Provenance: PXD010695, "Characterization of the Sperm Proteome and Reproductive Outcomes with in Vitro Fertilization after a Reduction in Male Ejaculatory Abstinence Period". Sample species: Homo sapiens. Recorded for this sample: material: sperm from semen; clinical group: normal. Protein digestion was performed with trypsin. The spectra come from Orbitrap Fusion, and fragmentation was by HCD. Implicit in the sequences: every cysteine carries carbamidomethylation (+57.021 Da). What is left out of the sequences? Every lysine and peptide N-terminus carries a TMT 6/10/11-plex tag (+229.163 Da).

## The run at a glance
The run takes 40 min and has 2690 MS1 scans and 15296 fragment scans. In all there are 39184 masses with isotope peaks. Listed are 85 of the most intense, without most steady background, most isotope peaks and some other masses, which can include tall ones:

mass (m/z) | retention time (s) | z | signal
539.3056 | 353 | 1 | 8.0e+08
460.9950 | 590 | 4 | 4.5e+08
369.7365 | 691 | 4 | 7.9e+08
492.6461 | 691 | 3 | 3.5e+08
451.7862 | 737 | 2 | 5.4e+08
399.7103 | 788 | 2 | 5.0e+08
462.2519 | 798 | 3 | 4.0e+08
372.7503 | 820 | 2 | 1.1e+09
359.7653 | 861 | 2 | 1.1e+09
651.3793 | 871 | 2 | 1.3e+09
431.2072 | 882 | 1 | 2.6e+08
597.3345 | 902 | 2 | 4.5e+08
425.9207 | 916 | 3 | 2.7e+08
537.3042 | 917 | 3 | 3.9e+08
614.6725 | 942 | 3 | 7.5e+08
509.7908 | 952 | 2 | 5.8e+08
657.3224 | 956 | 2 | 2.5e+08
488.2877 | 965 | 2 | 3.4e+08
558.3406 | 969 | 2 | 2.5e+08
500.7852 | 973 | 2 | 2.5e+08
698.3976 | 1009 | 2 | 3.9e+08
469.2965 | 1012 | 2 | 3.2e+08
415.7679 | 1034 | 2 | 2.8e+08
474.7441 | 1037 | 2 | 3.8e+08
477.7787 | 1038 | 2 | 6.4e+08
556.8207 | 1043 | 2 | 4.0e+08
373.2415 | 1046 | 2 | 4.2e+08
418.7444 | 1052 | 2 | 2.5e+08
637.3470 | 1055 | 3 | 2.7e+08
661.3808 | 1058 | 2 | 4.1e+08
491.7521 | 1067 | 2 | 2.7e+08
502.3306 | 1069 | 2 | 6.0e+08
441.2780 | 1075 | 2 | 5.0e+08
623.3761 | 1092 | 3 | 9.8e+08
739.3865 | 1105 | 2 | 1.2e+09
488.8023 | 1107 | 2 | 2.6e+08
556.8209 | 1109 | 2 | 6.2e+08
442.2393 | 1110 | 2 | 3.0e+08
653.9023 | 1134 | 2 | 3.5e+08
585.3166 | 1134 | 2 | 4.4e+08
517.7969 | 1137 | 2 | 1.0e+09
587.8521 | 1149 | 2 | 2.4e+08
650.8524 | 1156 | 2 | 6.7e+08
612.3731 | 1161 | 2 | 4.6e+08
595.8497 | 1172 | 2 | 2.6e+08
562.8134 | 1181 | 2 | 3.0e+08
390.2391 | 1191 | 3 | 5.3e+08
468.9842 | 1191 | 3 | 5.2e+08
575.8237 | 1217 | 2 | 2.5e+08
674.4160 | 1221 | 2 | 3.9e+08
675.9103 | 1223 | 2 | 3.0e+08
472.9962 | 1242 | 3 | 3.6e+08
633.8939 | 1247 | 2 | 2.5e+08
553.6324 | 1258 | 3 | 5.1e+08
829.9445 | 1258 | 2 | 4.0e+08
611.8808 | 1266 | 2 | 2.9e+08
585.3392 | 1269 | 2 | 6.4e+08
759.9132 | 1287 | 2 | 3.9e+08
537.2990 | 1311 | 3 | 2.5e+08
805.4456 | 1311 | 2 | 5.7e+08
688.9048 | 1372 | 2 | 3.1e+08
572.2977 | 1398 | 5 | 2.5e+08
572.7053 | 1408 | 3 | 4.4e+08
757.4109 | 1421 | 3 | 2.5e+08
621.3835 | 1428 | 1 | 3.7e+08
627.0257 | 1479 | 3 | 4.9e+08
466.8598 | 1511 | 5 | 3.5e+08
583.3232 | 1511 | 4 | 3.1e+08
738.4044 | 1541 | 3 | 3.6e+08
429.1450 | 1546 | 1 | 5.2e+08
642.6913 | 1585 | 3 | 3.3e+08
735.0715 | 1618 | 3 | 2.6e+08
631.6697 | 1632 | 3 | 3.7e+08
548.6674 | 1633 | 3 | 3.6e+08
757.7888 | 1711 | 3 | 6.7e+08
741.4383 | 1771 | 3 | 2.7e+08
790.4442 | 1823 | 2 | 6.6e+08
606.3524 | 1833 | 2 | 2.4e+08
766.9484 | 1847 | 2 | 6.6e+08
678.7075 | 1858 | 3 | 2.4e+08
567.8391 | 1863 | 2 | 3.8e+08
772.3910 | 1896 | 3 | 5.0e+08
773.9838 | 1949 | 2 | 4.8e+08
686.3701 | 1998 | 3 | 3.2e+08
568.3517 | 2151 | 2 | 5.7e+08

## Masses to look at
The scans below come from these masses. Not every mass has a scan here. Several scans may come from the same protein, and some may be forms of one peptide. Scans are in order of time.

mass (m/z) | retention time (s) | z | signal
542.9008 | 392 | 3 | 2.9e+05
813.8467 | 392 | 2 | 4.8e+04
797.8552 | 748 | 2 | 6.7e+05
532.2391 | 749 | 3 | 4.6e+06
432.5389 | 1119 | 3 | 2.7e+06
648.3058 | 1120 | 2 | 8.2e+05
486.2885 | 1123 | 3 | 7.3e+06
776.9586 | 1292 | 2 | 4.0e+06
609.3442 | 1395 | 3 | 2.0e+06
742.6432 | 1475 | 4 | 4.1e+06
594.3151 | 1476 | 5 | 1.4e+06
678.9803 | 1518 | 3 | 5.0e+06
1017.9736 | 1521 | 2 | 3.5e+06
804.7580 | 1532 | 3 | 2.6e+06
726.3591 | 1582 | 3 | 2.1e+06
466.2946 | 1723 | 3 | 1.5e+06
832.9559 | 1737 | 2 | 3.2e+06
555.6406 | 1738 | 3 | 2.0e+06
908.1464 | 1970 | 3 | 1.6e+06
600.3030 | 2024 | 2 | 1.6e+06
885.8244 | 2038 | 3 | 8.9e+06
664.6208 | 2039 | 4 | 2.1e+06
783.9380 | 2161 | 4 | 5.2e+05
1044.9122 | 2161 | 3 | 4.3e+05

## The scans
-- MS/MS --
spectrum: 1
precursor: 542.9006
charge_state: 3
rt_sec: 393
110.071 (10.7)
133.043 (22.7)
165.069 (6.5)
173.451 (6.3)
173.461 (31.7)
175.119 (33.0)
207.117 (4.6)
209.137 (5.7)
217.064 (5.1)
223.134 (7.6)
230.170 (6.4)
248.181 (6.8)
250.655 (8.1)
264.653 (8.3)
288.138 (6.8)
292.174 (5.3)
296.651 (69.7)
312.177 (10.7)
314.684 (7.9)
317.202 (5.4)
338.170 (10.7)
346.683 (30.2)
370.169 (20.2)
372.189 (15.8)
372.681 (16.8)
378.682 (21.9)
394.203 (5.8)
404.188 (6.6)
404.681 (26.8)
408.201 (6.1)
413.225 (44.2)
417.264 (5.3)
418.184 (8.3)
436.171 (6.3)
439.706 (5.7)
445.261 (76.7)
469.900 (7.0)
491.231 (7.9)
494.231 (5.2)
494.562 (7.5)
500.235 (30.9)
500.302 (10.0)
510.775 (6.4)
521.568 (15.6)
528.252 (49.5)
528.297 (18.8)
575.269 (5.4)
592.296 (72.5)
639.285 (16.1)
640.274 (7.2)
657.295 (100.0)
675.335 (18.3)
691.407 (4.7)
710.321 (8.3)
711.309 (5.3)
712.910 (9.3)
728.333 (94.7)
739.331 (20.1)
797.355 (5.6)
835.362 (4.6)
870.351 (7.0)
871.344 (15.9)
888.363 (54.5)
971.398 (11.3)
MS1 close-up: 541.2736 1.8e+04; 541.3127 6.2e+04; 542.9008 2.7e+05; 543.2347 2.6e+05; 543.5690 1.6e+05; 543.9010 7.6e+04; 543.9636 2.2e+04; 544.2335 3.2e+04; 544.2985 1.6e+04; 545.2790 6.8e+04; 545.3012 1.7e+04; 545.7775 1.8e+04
Assignments:
- y1, 175.119
- y2, 312.177
- y3, 413.225
- y3^2, 207.117
- y4, 528.252
- y5, 657.295
- y6, 728.333
- y7, 888.363
- b1, 317.202
- b2, 445.261
- b3, 592.296
- b4, 739.331
- y5-18, 639.285
- y5-17, 640.274
- y6-18, 710.321
- y6-17, 711.309
- y7-18, 870.351
- y7-17, 871.344
- y7-17^2, 436.171
- y8-64, 971.398
- b3-64, 528.297
- b3-17, 575.269
- b4-64, 675.335
- b5-64, 835.362
- a2, 417.264
- parent-64^3, 521.568
- H immonium, 110.071
- C(cam) immonium, 133.043
- whole tag, 230.170
First choice: SQM(+15.99)M(+15.99)CAEDTHR
Estimated confidence: 99%

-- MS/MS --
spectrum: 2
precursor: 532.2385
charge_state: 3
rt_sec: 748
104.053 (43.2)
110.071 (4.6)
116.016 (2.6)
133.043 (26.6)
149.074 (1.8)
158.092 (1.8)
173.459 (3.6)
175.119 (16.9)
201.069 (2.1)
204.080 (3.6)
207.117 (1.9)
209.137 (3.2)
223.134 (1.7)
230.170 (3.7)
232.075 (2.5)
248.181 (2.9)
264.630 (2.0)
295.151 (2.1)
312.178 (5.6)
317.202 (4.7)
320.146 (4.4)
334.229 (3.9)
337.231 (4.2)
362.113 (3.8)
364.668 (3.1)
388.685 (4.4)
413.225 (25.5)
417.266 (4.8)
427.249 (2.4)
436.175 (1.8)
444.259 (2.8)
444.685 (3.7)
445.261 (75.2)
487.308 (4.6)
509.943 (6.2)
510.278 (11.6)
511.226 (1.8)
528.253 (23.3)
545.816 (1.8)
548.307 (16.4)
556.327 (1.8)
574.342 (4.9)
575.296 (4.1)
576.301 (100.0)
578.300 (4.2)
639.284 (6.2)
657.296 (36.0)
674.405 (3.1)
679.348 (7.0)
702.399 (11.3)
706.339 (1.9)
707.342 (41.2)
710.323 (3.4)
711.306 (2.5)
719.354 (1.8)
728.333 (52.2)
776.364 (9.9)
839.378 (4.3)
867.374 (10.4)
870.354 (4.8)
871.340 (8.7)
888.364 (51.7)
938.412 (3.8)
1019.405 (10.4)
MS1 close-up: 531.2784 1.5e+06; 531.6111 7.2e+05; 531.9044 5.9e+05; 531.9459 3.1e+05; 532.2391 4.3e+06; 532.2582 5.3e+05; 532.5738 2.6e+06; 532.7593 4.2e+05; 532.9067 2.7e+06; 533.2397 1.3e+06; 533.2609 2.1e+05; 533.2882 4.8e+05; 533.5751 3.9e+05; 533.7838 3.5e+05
Compared with scan 1, this peptide measures about 31.99 Da lighter. The peaks in common include that scan's y1, y2, y3, y3^2, y4, y5, y6 and y7. Shifted by that mass: scan 1's b4 to 707.342.
Assignments:
- y1, 175.119
- y2, 312.178
- y3, 413.225
- y3^2, 207.117
- y4, 528.253
- y4^2, 264.630
- y5, 657.296
- y6, 728.333
- y6^2, 364.668
- y7, 888.364
- y7^2, 444.685
- y8, 1019.405
- b1, 317.202
- b2, 445.261
- b3, 576.301
- b4, 707.342
- b5, 867.374
- b6, 938.412
- y1-17, 158.092
- y2-17, 295.151
- y4-17, 511.226
- y5-18, 639.284
- y5-18^2, 320.146
- y6-18, 710.323
- y6-17, 711.306
- y7-18, 870.354
- y7-17, 871.340
- y7-17^2, 436.175
- b2-18, 427.249
- a2, 417.266
- a3, 548.307
- a4, 679.348
- a5, 839.378
- int. CA-28, 204.080
- int. CA, 232.075
- M immonium, 104.053
- H immonium, 110.071
- C(cam) immonium, 133.043
- whole tag, 230.170
First choice: SQMMCAEDTHR
Estimated confidence: 99%

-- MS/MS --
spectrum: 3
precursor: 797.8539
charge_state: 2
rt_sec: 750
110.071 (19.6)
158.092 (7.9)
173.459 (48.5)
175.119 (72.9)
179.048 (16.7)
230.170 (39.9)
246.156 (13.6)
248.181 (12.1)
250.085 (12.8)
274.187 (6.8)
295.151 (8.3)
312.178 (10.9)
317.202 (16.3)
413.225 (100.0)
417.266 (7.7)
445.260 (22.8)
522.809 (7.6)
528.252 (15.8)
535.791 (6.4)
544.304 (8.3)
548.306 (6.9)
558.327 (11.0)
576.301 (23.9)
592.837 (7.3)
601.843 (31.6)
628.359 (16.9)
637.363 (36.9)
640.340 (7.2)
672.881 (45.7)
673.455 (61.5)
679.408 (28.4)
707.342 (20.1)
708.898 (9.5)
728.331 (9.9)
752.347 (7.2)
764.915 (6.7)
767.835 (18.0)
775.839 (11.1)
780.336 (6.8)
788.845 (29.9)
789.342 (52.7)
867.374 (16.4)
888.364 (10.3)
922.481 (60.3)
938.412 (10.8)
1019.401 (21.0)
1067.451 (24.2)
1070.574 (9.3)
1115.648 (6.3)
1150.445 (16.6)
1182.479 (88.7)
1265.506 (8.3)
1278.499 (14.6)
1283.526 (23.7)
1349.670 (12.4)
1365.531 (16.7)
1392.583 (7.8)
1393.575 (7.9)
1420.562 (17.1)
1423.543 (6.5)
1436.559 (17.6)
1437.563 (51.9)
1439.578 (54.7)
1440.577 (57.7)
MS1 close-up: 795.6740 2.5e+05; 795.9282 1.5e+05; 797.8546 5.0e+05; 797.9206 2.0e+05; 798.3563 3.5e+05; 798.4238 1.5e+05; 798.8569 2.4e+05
Same neutral mass as scan 2, in a different charge state and at about the same time. Recurring here: that scan's b6, y1, y2, y3, y4, y6, y7 and y8.
Assignments:
- y1, 175.119
- y2, 312.178
- y3, 413.225
- y4, 528.252
- y6, 728.331
- y7, 888.364
- y8, 1019.401
- y9, 1150.445
- y10, 1278.499
- b1, 317.202
- b2, 445.260
- b3, 576.301
- b4, 707.342
- b5, 867.374
- b6, 938.412
- b7, 1067.451
- b8, 1182.479
- b9, 1283.526
- y1-17, 158.092
- y2-17, 295.151
- b9-18, 1265.506
- a2, 417.266
- a3, 548.306
- parent-18^2, 788.845
- parent-17^2, 789.342
- H immonium, 110.071
- whole tag, 230.170
First choice: SQMMCAEDTHR
Estimated confidence: 99%

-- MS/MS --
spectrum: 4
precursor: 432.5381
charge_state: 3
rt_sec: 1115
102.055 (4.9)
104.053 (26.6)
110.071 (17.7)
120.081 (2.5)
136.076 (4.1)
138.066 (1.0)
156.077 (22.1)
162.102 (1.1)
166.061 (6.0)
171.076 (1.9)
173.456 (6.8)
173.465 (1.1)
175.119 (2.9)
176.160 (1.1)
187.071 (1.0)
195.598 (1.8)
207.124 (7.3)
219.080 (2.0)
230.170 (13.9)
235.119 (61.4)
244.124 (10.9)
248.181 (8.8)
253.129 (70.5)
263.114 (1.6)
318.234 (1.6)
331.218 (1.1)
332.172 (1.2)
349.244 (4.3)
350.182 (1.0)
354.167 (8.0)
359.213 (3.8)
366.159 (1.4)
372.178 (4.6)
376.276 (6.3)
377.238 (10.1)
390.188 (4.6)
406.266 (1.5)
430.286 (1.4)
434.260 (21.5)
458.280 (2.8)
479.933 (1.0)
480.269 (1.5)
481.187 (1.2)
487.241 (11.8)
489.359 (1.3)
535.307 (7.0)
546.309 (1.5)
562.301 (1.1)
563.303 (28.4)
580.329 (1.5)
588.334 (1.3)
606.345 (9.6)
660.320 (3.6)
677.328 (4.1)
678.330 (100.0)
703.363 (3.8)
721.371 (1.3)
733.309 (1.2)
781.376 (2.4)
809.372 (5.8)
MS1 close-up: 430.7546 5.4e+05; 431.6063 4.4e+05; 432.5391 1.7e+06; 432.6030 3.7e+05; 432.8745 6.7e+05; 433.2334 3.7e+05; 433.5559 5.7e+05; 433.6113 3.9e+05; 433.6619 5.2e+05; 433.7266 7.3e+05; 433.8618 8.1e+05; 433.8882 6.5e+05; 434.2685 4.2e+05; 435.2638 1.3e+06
Assignments:
- y1, 156.077
- y2, 253.129
- y3, 390.188
- y3^2, 195.598
- y4, 487.241
- y4^2, 244.124
- y6, 733.309
- b1, 377.238
- b2, 434.260
- b3, 563.303
- b4, 678.330
- b5, 809.372
- y1-18, 138.066
- y2-18, 235.119
- y3-18, 372.178
- b4-18, 660.320
- a1, 349.244
- a2, 406.266
- a3, 535.307
- a5, 781.376
- int. GE, 187.071
- int. PHP, 332.172
- int. MPH, 366.159
- int. DMPH, 481.187
- E immonium, 102.055
- M immonium, 104.053
- H immonium, 110.071
- F immonium, 120.081
- whole tag, 230.170
First choice: FGEDMPHPH
Estimated confidence: 99%

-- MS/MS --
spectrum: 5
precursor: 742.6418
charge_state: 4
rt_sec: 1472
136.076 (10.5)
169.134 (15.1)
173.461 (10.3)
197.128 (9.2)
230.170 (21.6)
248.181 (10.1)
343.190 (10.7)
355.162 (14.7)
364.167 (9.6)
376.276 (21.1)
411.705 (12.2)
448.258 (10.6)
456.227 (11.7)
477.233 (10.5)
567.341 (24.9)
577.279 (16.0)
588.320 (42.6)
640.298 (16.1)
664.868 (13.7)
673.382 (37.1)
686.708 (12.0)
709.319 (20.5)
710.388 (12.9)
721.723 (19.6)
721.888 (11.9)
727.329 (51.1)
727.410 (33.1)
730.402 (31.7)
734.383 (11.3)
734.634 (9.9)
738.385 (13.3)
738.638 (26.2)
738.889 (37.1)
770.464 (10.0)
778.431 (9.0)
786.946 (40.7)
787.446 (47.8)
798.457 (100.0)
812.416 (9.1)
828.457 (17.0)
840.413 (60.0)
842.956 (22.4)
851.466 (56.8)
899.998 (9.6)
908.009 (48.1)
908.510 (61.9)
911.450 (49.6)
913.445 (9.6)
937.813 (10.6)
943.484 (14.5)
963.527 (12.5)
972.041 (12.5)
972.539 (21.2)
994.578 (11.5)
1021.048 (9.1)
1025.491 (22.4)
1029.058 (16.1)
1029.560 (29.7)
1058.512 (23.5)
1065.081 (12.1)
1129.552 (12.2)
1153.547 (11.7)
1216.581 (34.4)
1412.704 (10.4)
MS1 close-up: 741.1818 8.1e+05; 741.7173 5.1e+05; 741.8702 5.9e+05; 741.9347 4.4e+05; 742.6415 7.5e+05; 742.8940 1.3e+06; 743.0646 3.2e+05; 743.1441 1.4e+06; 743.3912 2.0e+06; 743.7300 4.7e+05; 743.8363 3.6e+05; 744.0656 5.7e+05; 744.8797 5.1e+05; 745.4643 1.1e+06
Assignments:
- y1, 376.276
- y7^2, 567.341
- y9^2, 673.382
- y10^2, 730.402
- y11^2, 786.946
- y12^2, 851.466
- y13^2, 908.009
- y14^2, 972.041
- y15^2, 1029.058
- b2, 477.233
- b3, 640.298
- b4, 727.329
- b5, 840.413
- b6, 911.450
- b7, 1025.491
- b8, 1153.547
- y9-17^2, 664.868
- y10-17^2, 721.888
- y11-17^2, 778.431
- y12-17^2, 842.956
- y14-17^2, 963.527
- b4-18, 709.319
- a5, 812.416
- parent-17^4, 738.385
- Y immonium, 136.076
- whole tag, 230.170
- parent-17^4 13C, 738.638
- parent-17^4 13C2, 738.889
- y11^2 13C, 787.446
- y13^2 13C, 908.510
- y14^2 13C, 972.539
- y15^2 13C, 1029.560
First choice: SCYSLANQLELNPDFSRPNRK
Estimated confidence: 99%

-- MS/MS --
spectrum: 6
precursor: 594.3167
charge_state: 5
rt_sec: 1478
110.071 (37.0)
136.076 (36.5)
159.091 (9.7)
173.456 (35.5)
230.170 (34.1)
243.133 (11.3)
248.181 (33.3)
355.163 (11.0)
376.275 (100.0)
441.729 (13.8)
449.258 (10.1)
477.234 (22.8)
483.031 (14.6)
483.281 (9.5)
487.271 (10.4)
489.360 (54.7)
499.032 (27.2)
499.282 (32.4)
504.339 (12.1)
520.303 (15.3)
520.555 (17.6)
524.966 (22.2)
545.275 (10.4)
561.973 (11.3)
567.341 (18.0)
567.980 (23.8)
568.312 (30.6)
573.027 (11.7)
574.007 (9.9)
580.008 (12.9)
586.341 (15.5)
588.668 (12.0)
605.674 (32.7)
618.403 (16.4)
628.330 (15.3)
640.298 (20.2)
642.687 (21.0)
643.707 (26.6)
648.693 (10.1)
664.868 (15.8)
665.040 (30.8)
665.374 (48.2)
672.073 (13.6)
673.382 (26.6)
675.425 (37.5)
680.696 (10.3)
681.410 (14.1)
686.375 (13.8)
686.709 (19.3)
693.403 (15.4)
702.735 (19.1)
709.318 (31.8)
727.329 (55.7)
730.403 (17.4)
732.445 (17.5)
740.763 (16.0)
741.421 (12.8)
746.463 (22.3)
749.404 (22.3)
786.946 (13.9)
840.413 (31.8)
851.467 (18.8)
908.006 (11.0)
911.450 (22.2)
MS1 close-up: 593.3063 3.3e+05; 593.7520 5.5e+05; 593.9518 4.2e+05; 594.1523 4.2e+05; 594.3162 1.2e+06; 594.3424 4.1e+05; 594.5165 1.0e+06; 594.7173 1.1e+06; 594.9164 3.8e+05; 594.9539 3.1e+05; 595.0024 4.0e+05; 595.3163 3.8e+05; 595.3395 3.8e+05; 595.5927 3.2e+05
The same neutral mass as scan 5, at another charge and at about the same time. Shared peaks include that scan's b6, y1, y7^2, y9^2, y10^2, y11^2, y12^2 and y13^2.
Assignments:
- y1, 376.275
- y7^2, 567.341
- y9^2, 673.382
- y9^3, 449.258
- y10^2, 730.403
- y10^3, 487.271
- y11^2, 786.946
- y11^3, 524.966
- y12^2, 851.467
- y12^3, 567.980
- y13^2, 908.006
- y13^3, 605.674
- y15^3, 686.375
- b2, 477.234
- b3, 640.298
- b4, 727.329
- b5, 840.413
- b6, 911.450
- y9-17^2, 664.868
- b4-18, 709.318
- Y immonium, 136.076
- whole tag, 230.170
- y12^3 13C, 568.312
- y15^3 13C, 686.709
First choice: SCYSLANQLELNPDFSRPNRK
Estimated confidence: 99%

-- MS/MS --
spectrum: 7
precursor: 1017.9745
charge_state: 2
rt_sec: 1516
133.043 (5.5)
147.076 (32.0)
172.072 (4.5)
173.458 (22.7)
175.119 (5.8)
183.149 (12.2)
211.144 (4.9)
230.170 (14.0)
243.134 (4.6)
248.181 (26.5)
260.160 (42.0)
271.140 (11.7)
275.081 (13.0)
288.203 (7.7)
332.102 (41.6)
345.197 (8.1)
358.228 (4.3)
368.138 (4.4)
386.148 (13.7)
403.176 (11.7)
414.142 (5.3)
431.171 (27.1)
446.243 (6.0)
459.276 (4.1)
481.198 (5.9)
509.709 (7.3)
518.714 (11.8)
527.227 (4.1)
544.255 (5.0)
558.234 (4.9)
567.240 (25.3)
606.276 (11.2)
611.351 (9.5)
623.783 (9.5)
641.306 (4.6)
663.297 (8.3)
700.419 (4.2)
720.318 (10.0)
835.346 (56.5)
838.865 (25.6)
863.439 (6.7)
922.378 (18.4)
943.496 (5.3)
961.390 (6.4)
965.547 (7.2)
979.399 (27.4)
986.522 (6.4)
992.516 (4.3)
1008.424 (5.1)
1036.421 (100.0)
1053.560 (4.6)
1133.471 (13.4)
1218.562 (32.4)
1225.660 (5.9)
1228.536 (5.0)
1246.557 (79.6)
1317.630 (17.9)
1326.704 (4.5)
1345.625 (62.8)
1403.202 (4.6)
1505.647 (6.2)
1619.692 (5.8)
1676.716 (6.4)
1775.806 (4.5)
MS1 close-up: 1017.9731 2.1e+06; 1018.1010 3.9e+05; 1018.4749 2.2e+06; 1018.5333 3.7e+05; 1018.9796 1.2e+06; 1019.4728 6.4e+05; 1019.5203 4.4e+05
Assignments:
- y1, 147.076
- y2, 260.160
- b1, 345.197
- b2, 446.243
- b3, 606.276
- b4, 663.297
- b5, 720.318
- b6, 835.346
- b7, 922.378
- b8, 979.399
- b9, 1036.421
- b10, 1133.471
- b11, 1246.557
- b12, 1345.625
- b13, 1505.647
- b14, 1619.692
- b15, 1676.716
- y2-17, 243.134
- b8-18, 961.390
- b11-18, 1228.536
- a9, 1008.424
- a11, 1218.562
- a12, 1317.630
- int. NG, 172.072
- int. PL-28, 183.149
- int. PL, 211.144
- int. NGV, 271.140
- int. CN, 275.081
- int. CNG, 332.102
- int. VCNG, 431.171
- int. PLVCNG, 641.306
- C(cam) immonium, 133.043
- whole tag, 230.170
First choice: DTCGGDSGGPLVCNGVLQ
Estimated confidence: 99%

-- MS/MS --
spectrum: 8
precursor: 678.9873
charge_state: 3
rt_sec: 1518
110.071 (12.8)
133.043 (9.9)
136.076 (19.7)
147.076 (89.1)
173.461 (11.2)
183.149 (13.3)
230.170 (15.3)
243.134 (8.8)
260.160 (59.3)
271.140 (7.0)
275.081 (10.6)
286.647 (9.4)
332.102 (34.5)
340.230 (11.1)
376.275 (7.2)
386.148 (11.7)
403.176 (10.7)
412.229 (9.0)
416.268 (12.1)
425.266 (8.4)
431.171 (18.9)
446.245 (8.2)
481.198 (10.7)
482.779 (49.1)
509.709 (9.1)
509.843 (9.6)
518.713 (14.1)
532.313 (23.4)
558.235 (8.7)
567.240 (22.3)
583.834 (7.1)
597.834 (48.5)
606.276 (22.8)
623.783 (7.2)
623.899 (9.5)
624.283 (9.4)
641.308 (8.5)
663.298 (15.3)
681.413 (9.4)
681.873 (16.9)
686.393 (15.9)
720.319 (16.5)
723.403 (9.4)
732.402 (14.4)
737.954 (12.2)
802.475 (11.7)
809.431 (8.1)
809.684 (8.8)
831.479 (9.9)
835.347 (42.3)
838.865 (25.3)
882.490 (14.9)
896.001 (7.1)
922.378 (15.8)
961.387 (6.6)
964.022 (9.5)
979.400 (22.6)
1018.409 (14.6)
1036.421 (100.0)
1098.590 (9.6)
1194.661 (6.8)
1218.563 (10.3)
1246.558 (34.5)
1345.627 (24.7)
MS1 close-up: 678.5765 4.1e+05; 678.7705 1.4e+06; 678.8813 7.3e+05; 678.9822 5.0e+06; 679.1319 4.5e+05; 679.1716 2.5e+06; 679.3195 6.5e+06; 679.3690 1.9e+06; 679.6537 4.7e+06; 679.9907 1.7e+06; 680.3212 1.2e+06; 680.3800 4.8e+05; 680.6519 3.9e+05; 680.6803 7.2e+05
The same neutral mass as scan 7, in a different charge state and at about the same time. Recurring here: that scan's b6, b7, b8, b9, b11, b12, y1 and y2.
Assignments:
- y1, 147.076
- y2, 260.160
- b2, 446.245
- b3, 606.276
- b4, 663.298
- b5, 720.319
- b6, 835.347
- b7, 922.378
- b8, 979.400
- b9, 1036.421
- b11, 1246.558
- b12, 1345.627
- y2-17, 243.134
- b8-18, 961.387
- b9-18, 1018.409
- a11, 1218.563
- int. NGV, 271.140
- int. CN, 275.081
- int. CNG, 332.102
- int. VCNG, 431.171
- int. PLVCNG, 641.308
- C(cam) immonium, 133.043
- whole tag, 230.170
First choice: DTCGGDSGGPLVCNGVLQ
Estimated confidence: 99%

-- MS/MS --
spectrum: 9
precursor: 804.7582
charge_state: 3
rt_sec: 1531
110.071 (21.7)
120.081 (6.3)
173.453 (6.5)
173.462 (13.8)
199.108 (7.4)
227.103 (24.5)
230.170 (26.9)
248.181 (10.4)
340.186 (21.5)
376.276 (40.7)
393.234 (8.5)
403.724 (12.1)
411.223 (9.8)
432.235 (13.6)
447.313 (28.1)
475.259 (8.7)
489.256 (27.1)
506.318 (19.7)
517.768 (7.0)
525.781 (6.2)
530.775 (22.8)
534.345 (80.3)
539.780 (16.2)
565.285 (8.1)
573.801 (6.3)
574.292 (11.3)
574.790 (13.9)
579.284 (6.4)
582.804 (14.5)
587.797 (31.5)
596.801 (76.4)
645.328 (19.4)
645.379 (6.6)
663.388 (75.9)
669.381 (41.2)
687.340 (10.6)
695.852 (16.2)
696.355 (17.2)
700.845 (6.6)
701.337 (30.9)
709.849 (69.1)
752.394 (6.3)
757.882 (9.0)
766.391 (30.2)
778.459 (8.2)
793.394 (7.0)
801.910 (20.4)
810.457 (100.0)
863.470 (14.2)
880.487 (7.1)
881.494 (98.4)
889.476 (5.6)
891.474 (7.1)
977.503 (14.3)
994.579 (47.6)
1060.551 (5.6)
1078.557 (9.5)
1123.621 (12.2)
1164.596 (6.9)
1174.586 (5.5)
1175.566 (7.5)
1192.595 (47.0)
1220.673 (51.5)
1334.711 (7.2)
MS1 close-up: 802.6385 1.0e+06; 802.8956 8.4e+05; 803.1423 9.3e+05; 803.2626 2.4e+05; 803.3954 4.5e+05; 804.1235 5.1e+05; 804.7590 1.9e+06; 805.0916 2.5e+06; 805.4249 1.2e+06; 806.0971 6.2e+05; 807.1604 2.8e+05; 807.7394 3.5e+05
Assignments:
- y1, 376.276
- y2, 447.313
- y3, 534.345
- y4, 663.388
- y5, 810.457
- y6, 881.494
- y7, 994.579
- y8, 1123.621
- y9, 1220.673
- y10, 1334.711
- b1, 393.234
- b2, 506.318
- b3, 669.381
- b4^2, 403.724
- b5, 863.470
- b5^2, 432.235
- b6, 977.503
- b6^2, 489.256
- b7, 1078.557
- b7^2, 539.780
- b8, 1192.595
- b8^2, 596.801
- b9^2, 645.328
- b10^2, 709.849
- b11^2, 766.391
- b12^2, 801.910
- y4-18, 645.379
- b7-18, 1060.551
- b7-18^2, 530.775
- b8-18, 1174.586
- b8-17, 1175.566
- b8-18^2, 587.797
- b10-18^2, 700.845
- b10-17^2, 701.337
- b11-17^2, 757.882
- b12-17^2, 793.394
- a8, 1164.596
- int. PE-28, 199.108
- int. PE, 227.103
- int. PEL, 340.186
- int. PELA, 411.223
- int. PELAFE, 687.340
- H immonium, 110.071
- F immonium, 120.081
- whole tag, 230.170
First choice: YLYHGNTNPELAFESAK
Estimated confidence: 99%

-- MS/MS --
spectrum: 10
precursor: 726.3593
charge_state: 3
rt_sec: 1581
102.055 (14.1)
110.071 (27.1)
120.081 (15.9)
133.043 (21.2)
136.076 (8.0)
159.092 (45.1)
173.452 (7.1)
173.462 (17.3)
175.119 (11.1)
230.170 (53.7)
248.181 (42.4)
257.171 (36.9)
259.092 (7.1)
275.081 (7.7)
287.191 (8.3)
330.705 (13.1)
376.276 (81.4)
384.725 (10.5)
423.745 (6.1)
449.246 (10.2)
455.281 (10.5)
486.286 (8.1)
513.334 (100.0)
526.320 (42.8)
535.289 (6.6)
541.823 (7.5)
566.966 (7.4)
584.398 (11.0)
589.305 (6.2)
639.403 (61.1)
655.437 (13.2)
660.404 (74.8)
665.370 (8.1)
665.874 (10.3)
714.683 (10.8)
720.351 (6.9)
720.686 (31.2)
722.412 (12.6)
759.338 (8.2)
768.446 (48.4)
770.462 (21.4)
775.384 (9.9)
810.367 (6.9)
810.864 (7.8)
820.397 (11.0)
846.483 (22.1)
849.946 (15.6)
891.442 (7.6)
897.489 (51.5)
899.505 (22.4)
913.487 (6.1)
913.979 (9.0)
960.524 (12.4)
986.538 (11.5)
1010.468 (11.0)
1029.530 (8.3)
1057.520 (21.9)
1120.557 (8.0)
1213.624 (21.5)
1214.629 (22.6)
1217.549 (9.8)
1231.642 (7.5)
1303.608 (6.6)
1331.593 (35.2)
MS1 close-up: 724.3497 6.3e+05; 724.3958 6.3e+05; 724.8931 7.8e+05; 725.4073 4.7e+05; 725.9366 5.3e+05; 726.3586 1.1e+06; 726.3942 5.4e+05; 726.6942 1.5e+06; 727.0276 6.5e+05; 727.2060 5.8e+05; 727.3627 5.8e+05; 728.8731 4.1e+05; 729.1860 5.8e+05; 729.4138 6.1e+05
Assignments:
- y1, 376.276
- y2, 513.334
- y2^2, 257.171
- y3, 660.404
- y3^2, 330.705
- y4, 846.483
- y4^2, 423.745
- y5, 960.524
- y6, 1120.557
- b1, 287.191
- b3, 455.281
- b4, 526.320
- b5, 639.403
- b6, 768.446
- b7, 897.489
- b8, 1057.520
- b9, 1217.549
- b10, 1331.593
- a8, 1029.530
- parent-18^3, 720.351
- parent-17^3, 720.686
- int. EE, 259.092
- int. CN, 275.081
- E immonium, 102.055
- H immonium, 110.071
- F immonium, 120.081
- C(cam) immonium, 133.043
- W immonium, 159.092
- whole tag, 230.170
First choice: GPAAIEECCNWFHK
Estimated confidence: 99%

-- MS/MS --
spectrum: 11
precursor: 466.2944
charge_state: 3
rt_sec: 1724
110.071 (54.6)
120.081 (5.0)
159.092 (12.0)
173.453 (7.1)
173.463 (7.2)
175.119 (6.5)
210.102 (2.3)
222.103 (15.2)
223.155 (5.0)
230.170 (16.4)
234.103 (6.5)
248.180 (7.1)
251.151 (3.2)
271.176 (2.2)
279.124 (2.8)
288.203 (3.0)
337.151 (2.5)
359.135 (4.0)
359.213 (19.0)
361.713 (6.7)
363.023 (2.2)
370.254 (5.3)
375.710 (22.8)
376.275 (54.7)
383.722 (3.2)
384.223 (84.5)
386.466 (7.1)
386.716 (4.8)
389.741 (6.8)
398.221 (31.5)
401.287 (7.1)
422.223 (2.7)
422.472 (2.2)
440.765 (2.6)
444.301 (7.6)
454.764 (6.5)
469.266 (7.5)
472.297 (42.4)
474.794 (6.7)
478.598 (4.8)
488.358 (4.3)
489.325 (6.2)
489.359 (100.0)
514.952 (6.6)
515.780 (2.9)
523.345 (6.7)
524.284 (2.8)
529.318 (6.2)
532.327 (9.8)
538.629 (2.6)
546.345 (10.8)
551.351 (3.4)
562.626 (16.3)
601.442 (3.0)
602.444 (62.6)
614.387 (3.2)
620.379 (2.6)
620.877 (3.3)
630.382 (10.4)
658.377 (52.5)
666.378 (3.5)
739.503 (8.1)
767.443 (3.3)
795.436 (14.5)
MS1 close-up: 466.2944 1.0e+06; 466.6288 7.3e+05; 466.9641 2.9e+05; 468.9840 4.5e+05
Assignments:
- y1, 376.275
- y2, 489.359
- y3, 602.444
- y4, 739.503
- y4^2, 370.254
- b1, 359.213
- b2, 472.297
- b3, 658.377
- b4, 795.436
- b4^2, 398.221
- b5^2, 454.764
- a2, 444.301
- a3, 630.382
- a4, 767.443
- int. HL-28, 223.155
- int. HL, 251.151
- H immonium, 110.071
- W immonium, 159.092
- whole tag, 230.170
First choice: EIWHLLK
Estimated confidence: 99%

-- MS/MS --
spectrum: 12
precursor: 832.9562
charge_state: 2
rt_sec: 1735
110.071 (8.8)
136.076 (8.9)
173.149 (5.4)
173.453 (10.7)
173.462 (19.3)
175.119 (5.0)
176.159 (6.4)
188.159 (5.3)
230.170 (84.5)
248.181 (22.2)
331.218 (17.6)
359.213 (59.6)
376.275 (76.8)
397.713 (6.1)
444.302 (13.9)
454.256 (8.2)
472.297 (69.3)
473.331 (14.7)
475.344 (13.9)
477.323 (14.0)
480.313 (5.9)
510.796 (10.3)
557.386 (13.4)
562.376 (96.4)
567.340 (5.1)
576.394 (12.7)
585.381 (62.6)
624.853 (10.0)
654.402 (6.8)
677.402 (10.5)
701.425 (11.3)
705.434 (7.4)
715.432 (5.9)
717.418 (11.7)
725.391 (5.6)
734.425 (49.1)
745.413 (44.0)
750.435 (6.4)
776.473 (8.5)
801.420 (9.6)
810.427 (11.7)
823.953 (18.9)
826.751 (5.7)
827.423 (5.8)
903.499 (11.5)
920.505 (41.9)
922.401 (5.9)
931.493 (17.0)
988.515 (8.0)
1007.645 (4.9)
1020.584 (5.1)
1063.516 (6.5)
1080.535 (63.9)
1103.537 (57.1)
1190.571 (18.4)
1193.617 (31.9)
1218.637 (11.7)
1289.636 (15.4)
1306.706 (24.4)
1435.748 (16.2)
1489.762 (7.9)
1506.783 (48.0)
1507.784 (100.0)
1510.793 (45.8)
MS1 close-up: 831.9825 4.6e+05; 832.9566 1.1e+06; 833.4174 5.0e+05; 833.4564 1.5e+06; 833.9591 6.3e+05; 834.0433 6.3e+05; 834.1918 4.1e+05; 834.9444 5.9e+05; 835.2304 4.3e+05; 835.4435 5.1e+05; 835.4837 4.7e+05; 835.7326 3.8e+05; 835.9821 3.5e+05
Assignments:
- y1, 376.275
- y2, 475.344
- y3, 562.376
- y4, 677.402
- y5, 734.425
- y6, 920.505
- y7, 1080.535
- y8, 1193.617
- y9, 1306.706
- b1, 359.213
- b2, 472.297
- b3, 585.381
- b4, 745.413
- b5, 931.493
- b6, 988.515
- b7, 1103.537
- b8, 1190.571
- b9, 1289.636
- y7-17, 1063.516
- a1, 331.218
- a2, 444.302
- a3, 557.386
- a4, 717.418
- a5, 903.499
- parent-18^2, 823.953
- whole tag, 230.170
First choice: ELICWGDSVK
Estimated confidence: 99%

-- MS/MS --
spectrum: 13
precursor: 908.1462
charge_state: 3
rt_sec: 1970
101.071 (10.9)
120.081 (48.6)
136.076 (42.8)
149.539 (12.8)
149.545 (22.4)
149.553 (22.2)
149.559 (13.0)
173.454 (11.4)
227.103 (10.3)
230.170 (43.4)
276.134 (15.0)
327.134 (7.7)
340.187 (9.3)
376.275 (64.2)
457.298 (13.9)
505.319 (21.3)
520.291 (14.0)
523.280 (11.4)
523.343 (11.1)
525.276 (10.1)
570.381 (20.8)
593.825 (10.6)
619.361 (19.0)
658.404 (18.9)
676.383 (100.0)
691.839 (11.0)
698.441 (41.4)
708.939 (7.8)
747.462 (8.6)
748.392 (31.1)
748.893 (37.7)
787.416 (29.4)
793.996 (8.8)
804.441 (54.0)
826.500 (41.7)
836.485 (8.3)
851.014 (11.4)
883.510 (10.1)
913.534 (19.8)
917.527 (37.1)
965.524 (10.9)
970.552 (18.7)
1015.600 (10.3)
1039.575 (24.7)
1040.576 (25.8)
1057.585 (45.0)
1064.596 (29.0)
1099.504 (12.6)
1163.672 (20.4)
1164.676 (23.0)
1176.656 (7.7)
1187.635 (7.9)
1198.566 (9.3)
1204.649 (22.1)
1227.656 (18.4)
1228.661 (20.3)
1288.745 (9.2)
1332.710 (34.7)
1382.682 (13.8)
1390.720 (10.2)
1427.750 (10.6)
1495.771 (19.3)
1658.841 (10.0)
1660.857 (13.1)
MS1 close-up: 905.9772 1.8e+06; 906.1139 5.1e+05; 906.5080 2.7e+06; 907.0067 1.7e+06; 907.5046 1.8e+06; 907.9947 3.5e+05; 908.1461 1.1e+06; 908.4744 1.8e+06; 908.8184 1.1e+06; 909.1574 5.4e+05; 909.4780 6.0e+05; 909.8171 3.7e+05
Assignments:
- y1, 376.275
- y2, 505.319
- y3, 619.361
- y4, 676.383
- y5, 804.441
- y6, 917.527
- y7, 1064.596
- y8, 1227.656
- y9, 1390.720
- b2, 457.298
- b3, 570.381
- b4, 698.441
- b5, 826.500
- b6, 913.534
- b7, 970.552
- b8, 1057.585
- b9, 1204.649
- b10, 1332.710
- b11, 1495.771
- b12, 1658.841
- y5-17, 787.416
- b8-18, 1039.575
- b9-17, 1187.635
- a9, 1176.656
- int. FQ, 276.134
- int. YY, 327.134
- Q immonium, 101.071
- F immonium, 120.081
- Y immonium, 136.076
- whole tag, 230.170
- b8-18 13C, 1040.576
- y8 13C, 1228.661
First choice: LNLQQSGSFQYYFLQGNEK
Estimated confidence: 99%

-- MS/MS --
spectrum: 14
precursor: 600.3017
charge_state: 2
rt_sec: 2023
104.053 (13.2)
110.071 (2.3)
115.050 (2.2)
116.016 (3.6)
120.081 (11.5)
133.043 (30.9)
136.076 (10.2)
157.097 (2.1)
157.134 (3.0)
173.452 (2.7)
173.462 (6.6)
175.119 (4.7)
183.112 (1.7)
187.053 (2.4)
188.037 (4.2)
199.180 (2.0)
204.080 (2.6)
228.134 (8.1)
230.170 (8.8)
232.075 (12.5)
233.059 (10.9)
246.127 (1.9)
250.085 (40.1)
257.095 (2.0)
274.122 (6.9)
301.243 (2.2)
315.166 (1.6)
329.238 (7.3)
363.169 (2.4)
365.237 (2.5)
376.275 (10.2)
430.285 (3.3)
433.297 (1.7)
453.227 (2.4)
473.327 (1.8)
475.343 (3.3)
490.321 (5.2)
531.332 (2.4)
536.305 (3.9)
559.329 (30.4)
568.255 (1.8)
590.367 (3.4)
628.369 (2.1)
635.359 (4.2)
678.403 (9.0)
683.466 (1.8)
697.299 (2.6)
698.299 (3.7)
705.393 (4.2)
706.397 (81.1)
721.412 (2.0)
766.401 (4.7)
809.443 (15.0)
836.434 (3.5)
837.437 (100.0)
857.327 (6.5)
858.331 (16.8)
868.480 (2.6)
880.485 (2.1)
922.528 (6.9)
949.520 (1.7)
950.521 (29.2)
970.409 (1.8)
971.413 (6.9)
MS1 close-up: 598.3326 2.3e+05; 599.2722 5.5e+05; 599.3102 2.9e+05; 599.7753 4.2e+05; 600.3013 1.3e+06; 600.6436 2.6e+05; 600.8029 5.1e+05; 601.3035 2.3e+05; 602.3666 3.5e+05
Assignments:
- y2, 250.085
- y3, 363.169
- b1, 329.238
- b2, 430.285
- b3, 559.329
- b4, 706.397
- b5, 837.437
- b6, 950.521
- y2-18, 232.075
- a1, 301.243
- a3, 531.332
- a4, 678.403
- a5, 809.443
- a6, 922.528
- int. LC-28, 246.127
- int. LC, 274.122
- M immonium, 104.053
- F immonium, 120.081
- C(cam) immonium, 133.043
- whole tag, 230.170
First choice: VTEFMLCA
Estimated confidence: 99%

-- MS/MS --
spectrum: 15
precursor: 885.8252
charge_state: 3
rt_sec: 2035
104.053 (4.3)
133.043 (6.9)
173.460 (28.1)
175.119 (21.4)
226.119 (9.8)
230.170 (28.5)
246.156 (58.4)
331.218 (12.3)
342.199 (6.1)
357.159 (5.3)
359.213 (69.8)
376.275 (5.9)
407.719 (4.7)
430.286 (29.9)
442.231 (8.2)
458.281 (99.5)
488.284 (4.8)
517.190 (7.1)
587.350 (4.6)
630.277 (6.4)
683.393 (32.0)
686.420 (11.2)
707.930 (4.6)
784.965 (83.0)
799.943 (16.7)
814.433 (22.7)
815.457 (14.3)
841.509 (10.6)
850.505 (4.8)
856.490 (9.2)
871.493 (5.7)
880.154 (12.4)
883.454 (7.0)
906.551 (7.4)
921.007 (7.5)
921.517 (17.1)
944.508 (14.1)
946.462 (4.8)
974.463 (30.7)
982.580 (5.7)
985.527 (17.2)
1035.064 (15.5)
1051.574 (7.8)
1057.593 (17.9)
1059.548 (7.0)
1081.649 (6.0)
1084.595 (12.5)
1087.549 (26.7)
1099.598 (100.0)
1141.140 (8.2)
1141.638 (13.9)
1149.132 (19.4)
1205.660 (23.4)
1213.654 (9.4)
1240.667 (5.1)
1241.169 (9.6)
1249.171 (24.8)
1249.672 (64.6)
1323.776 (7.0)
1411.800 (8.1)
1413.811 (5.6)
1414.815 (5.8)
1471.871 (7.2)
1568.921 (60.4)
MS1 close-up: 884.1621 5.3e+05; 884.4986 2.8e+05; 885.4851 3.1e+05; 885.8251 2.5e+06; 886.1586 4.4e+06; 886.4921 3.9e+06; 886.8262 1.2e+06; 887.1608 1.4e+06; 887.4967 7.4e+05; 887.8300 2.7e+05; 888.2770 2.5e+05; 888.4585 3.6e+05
Assignments:
- y1, 175.119
- y2, 246.156
- y4, 488.284
- y5, 587.350
- y6, 686.420
- y7, 815.457
- y8, 944.508
- y9, 1057.593
- y10^2, 707.930
- y11, 1471.871
- y12, 1568.921
- y12^2, 784.965
- y13^2, 841.509
- y14^2, 921.517
- y17^2, 1099.598
- y18^2, 1149.132
- b1, 359.213
- b2, 458.281
- b4, 683.393
- b5, 814.433
- b6, 974.463
- b7, 1087.549
- b10^2, 799.943
- b11^2, 856.490
- b12^2, 921.007
- b13^2, 985.527
- b14^2, 1035.064
- b15^2, 1084.595
- b16^2, 1141.140
- b17^2, 1205.660
- b18^2, 1241.169
- a1, 331.218
- a2, 430.286
- a6, 946.462
- a7, 1059.548
- parent-17^3, 880.154
- int. PQ, 226.119
- int. PQM, 357.159
- int. PQMC, 517.190
- int. PQMCI, 630.277
- M immonium, 104.053
- C(cam) immonium, 133.043
- whole tag, 230.170
- b16^2 13C, 1141.638
First choice: EVPQMCIPGKIEEVVLEAR
Estimated confidence: 99%

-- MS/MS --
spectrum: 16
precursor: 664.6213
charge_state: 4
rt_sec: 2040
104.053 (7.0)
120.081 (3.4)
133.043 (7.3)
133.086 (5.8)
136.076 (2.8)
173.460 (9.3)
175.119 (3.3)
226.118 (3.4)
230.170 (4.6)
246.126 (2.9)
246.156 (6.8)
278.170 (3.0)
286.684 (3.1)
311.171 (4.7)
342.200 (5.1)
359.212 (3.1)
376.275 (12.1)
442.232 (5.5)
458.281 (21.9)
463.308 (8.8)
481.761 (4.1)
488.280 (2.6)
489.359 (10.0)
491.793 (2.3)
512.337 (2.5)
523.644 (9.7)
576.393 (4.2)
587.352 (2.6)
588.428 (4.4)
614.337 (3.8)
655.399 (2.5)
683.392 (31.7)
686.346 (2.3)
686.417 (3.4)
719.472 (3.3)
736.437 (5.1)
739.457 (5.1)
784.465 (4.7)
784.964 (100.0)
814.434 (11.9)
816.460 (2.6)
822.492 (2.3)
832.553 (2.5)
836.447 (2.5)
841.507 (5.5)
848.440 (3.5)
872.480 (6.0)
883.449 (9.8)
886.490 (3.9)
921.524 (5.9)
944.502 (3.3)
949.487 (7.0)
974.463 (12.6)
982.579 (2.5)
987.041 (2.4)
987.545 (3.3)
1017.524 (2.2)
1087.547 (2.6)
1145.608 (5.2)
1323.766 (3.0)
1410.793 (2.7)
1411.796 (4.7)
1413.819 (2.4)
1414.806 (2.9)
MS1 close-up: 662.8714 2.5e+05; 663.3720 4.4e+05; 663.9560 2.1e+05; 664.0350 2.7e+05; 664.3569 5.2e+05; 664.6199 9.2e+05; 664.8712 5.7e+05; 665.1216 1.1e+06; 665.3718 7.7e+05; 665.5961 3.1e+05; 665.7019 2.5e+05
The same neutral mass as scan 15, in a different charge state and at about the same time. Recurring here: scan 15's y2, y4, y5, y6, y8, y12^2, y13^2 and y14^2.
Assignments:
- y1, 175.119
- y2, 246.156
- y4, 488.280
- y5, 587.352
- y6, 686.417
- y8, 944.502
- y11^2, 736.437
- y12^2, 784.964
- y12^3, 523.644
- y13^2, 841.507
- y14^2, 921.524
- y15^2, 987.041
- b1, 359.212
- b2, 458.281
- b4, 683.392
- b5, 814.434
- b6, 974.463
- b7, 1087.547
- a4, 655.399
- int. PQ, 226.118
- int. VLE, 342.200
- int. PGK, 512.337
- M immonium, 104.053
- C(cam) immonium, 133.043
- whole tag, 230.170
- y15^2 13C, 987.545
First choice: EVPQMCIPGKIEEVVLEAR
Estimated confidence: 99%

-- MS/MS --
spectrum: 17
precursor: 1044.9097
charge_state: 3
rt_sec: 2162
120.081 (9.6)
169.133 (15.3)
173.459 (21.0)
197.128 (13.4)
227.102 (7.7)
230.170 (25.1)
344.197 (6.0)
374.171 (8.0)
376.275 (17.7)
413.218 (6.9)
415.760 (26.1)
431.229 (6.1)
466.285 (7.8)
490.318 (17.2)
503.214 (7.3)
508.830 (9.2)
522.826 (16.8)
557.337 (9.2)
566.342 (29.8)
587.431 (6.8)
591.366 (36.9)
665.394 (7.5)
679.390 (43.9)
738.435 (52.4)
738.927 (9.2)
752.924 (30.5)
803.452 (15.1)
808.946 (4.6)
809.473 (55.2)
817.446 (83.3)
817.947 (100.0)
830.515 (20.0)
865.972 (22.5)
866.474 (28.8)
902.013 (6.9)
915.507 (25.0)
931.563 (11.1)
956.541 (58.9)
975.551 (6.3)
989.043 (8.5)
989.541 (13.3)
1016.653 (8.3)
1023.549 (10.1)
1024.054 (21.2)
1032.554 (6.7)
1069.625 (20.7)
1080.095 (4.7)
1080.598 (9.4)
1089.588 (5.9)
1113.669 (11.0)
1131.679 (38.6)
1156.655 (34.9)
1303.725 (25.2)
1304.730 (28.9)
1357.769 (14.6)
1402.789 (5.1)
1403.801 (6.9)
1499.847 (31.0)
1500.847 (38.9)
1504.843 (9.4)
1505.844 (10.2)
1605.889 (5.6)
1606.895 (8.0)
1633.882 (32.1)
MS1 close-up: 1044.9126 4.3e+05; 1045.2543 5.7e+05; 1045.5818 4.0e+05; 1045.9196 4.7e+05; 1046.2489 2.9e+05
Assignments:
- y1, 376.275
- y2, 490.318
- y3, 591.366
- y4, 738.435
- y5, 809.473
- y6, 956.541
- y7, 1069.625
- y8, 1156.655
- y9, 1303.725
- y10, 1402.789
- y11, 1499.847
- b1, 587.431
- b3, 830.515
- b3^2, 415.760
- b4, 931.563
- b4^2, 466.285
- b5^2, 522.826
- b6, 1131.679
- b6^2, 566.342
- b8, 1357.769
- b8^2, 679.390
- b9, 1504.843
- b9^2, 752.924
- b10, 1633.882
- b10^2, 817.446
- b11^2, 865.972
- b12^2, 915.507
- b13^2, 989.043
- b14^2, 1032.554
- b6-18, 1113.669
- b6-18^2, 557.337
- b14-18^2, 1023.549
- b15-18^2, 1080.095
- a10, 1605.889
- int. PV-28, 169.133
- int. PV, 197.128
- int. PE, 227.102
- int. PVF, 344.197
- int. PEF, 374.171
- int. PVFS, 431.229
- int. PEFE, 503.214
- F immonium, 120.081
- whole tag, 230.170
- b10^2 13C, 817.947
- b11^2 13C, 866.474
- b13^2 13C, 989.541
- b14-18^2 13C, 1024.054
- b15-18^2 13C, 1080.598
- y9 13C, 1304.730
- y10 13C, 1403.801
- y11 13C, 1500.847
- b9 13C, 1505.844
- a10 13C, 1606.895
First choice: KQDTISPEFEPVFSLFAFTNK
Estimated confidence: 99%

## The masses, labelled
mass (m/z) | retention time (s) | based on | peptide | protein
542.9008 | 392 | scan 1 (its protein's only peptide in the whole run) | SQM(+15.99)M(+15.99)CAEDTHR | PRSS50 (rests on one peptide)
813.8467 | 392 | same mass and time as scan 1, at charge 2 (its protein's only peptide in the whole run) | SQM(+15.99)M(+15.99)CAEDTHR | PRSS50 (rests on one peptide)
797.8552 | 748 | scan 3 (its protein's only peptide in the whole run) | SQMMCAEDTHR | PRSS50 (rests on one peptide)
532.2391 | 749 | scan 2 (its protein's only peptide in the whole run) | SQMMCAEDTHR | PRSS50 (rests on one peptide)
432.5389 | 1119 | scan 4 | FGEDMPHPH | HDAC6
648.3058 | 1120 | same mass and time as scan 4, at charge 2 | FGEDMPHPH | HDAC6
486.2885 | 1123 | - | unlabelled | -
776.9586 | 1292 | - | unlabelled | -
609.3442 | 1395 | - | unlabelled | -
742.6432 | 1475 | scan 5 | SCYSLANQLELNPDFSRPNRK | AGL
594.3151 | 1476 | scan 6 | SCYSLANQLELNPDFSRPNRK | AGL
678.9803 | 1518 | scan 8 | DTCGGDSGGPLVCNGVLQ | KLK2
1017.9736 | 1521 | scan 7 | DTCGGDSGGPLVCNGVLQ | KLK2
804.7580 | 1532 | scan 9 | YLYHGNTNPELAFESAK | NUP205
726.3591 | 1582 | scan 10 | GPAAIEECCNWFHK | AGL
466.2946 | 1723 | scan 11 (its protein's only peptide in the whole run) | EIWHLLK | CHUK (rests on one peptide)
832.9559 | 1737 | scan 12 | ELICWGDSVK | AGL
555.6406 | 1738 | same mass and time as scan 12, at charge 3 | ELICWGDSVK | AGL
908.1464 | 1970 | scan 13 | LNLQQSGSFQYYFLQGNEK | AGL
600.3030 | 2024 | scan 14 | VTEFMLCA | KLK2
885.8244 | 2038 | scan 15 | EVPQMCIPGKIEEVVLEAR | AGL
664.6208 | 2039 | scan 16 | EVPQMCIPGKIEEVVLEAR | AGL
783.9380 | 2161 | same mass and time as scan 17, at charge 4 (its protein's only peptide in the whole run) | KQDTISPEFEPVFSLFAFTNK | ELP2 (rests on one peptide)
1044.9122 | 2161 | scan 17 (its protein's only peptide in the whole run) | KQDTISPEFEPVFSLFAFTNK | ELP2 (rests on one peptide)

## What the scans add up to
- Scans 5, 6, 10, 12, 13, 15 and 16: 5 peptides of Glycogen debranching enzyme (AGL, P35573). These scans cover residues 83-101, 171-191, 363-376, 483-492 and 762-780 of its 1532 residues.
- Scans 7, 8 and 14: 2 peptides of Kallikrein-2 (KLK2, P20151). These scans cover residues 192-199 and 207-224 of its 261 residues.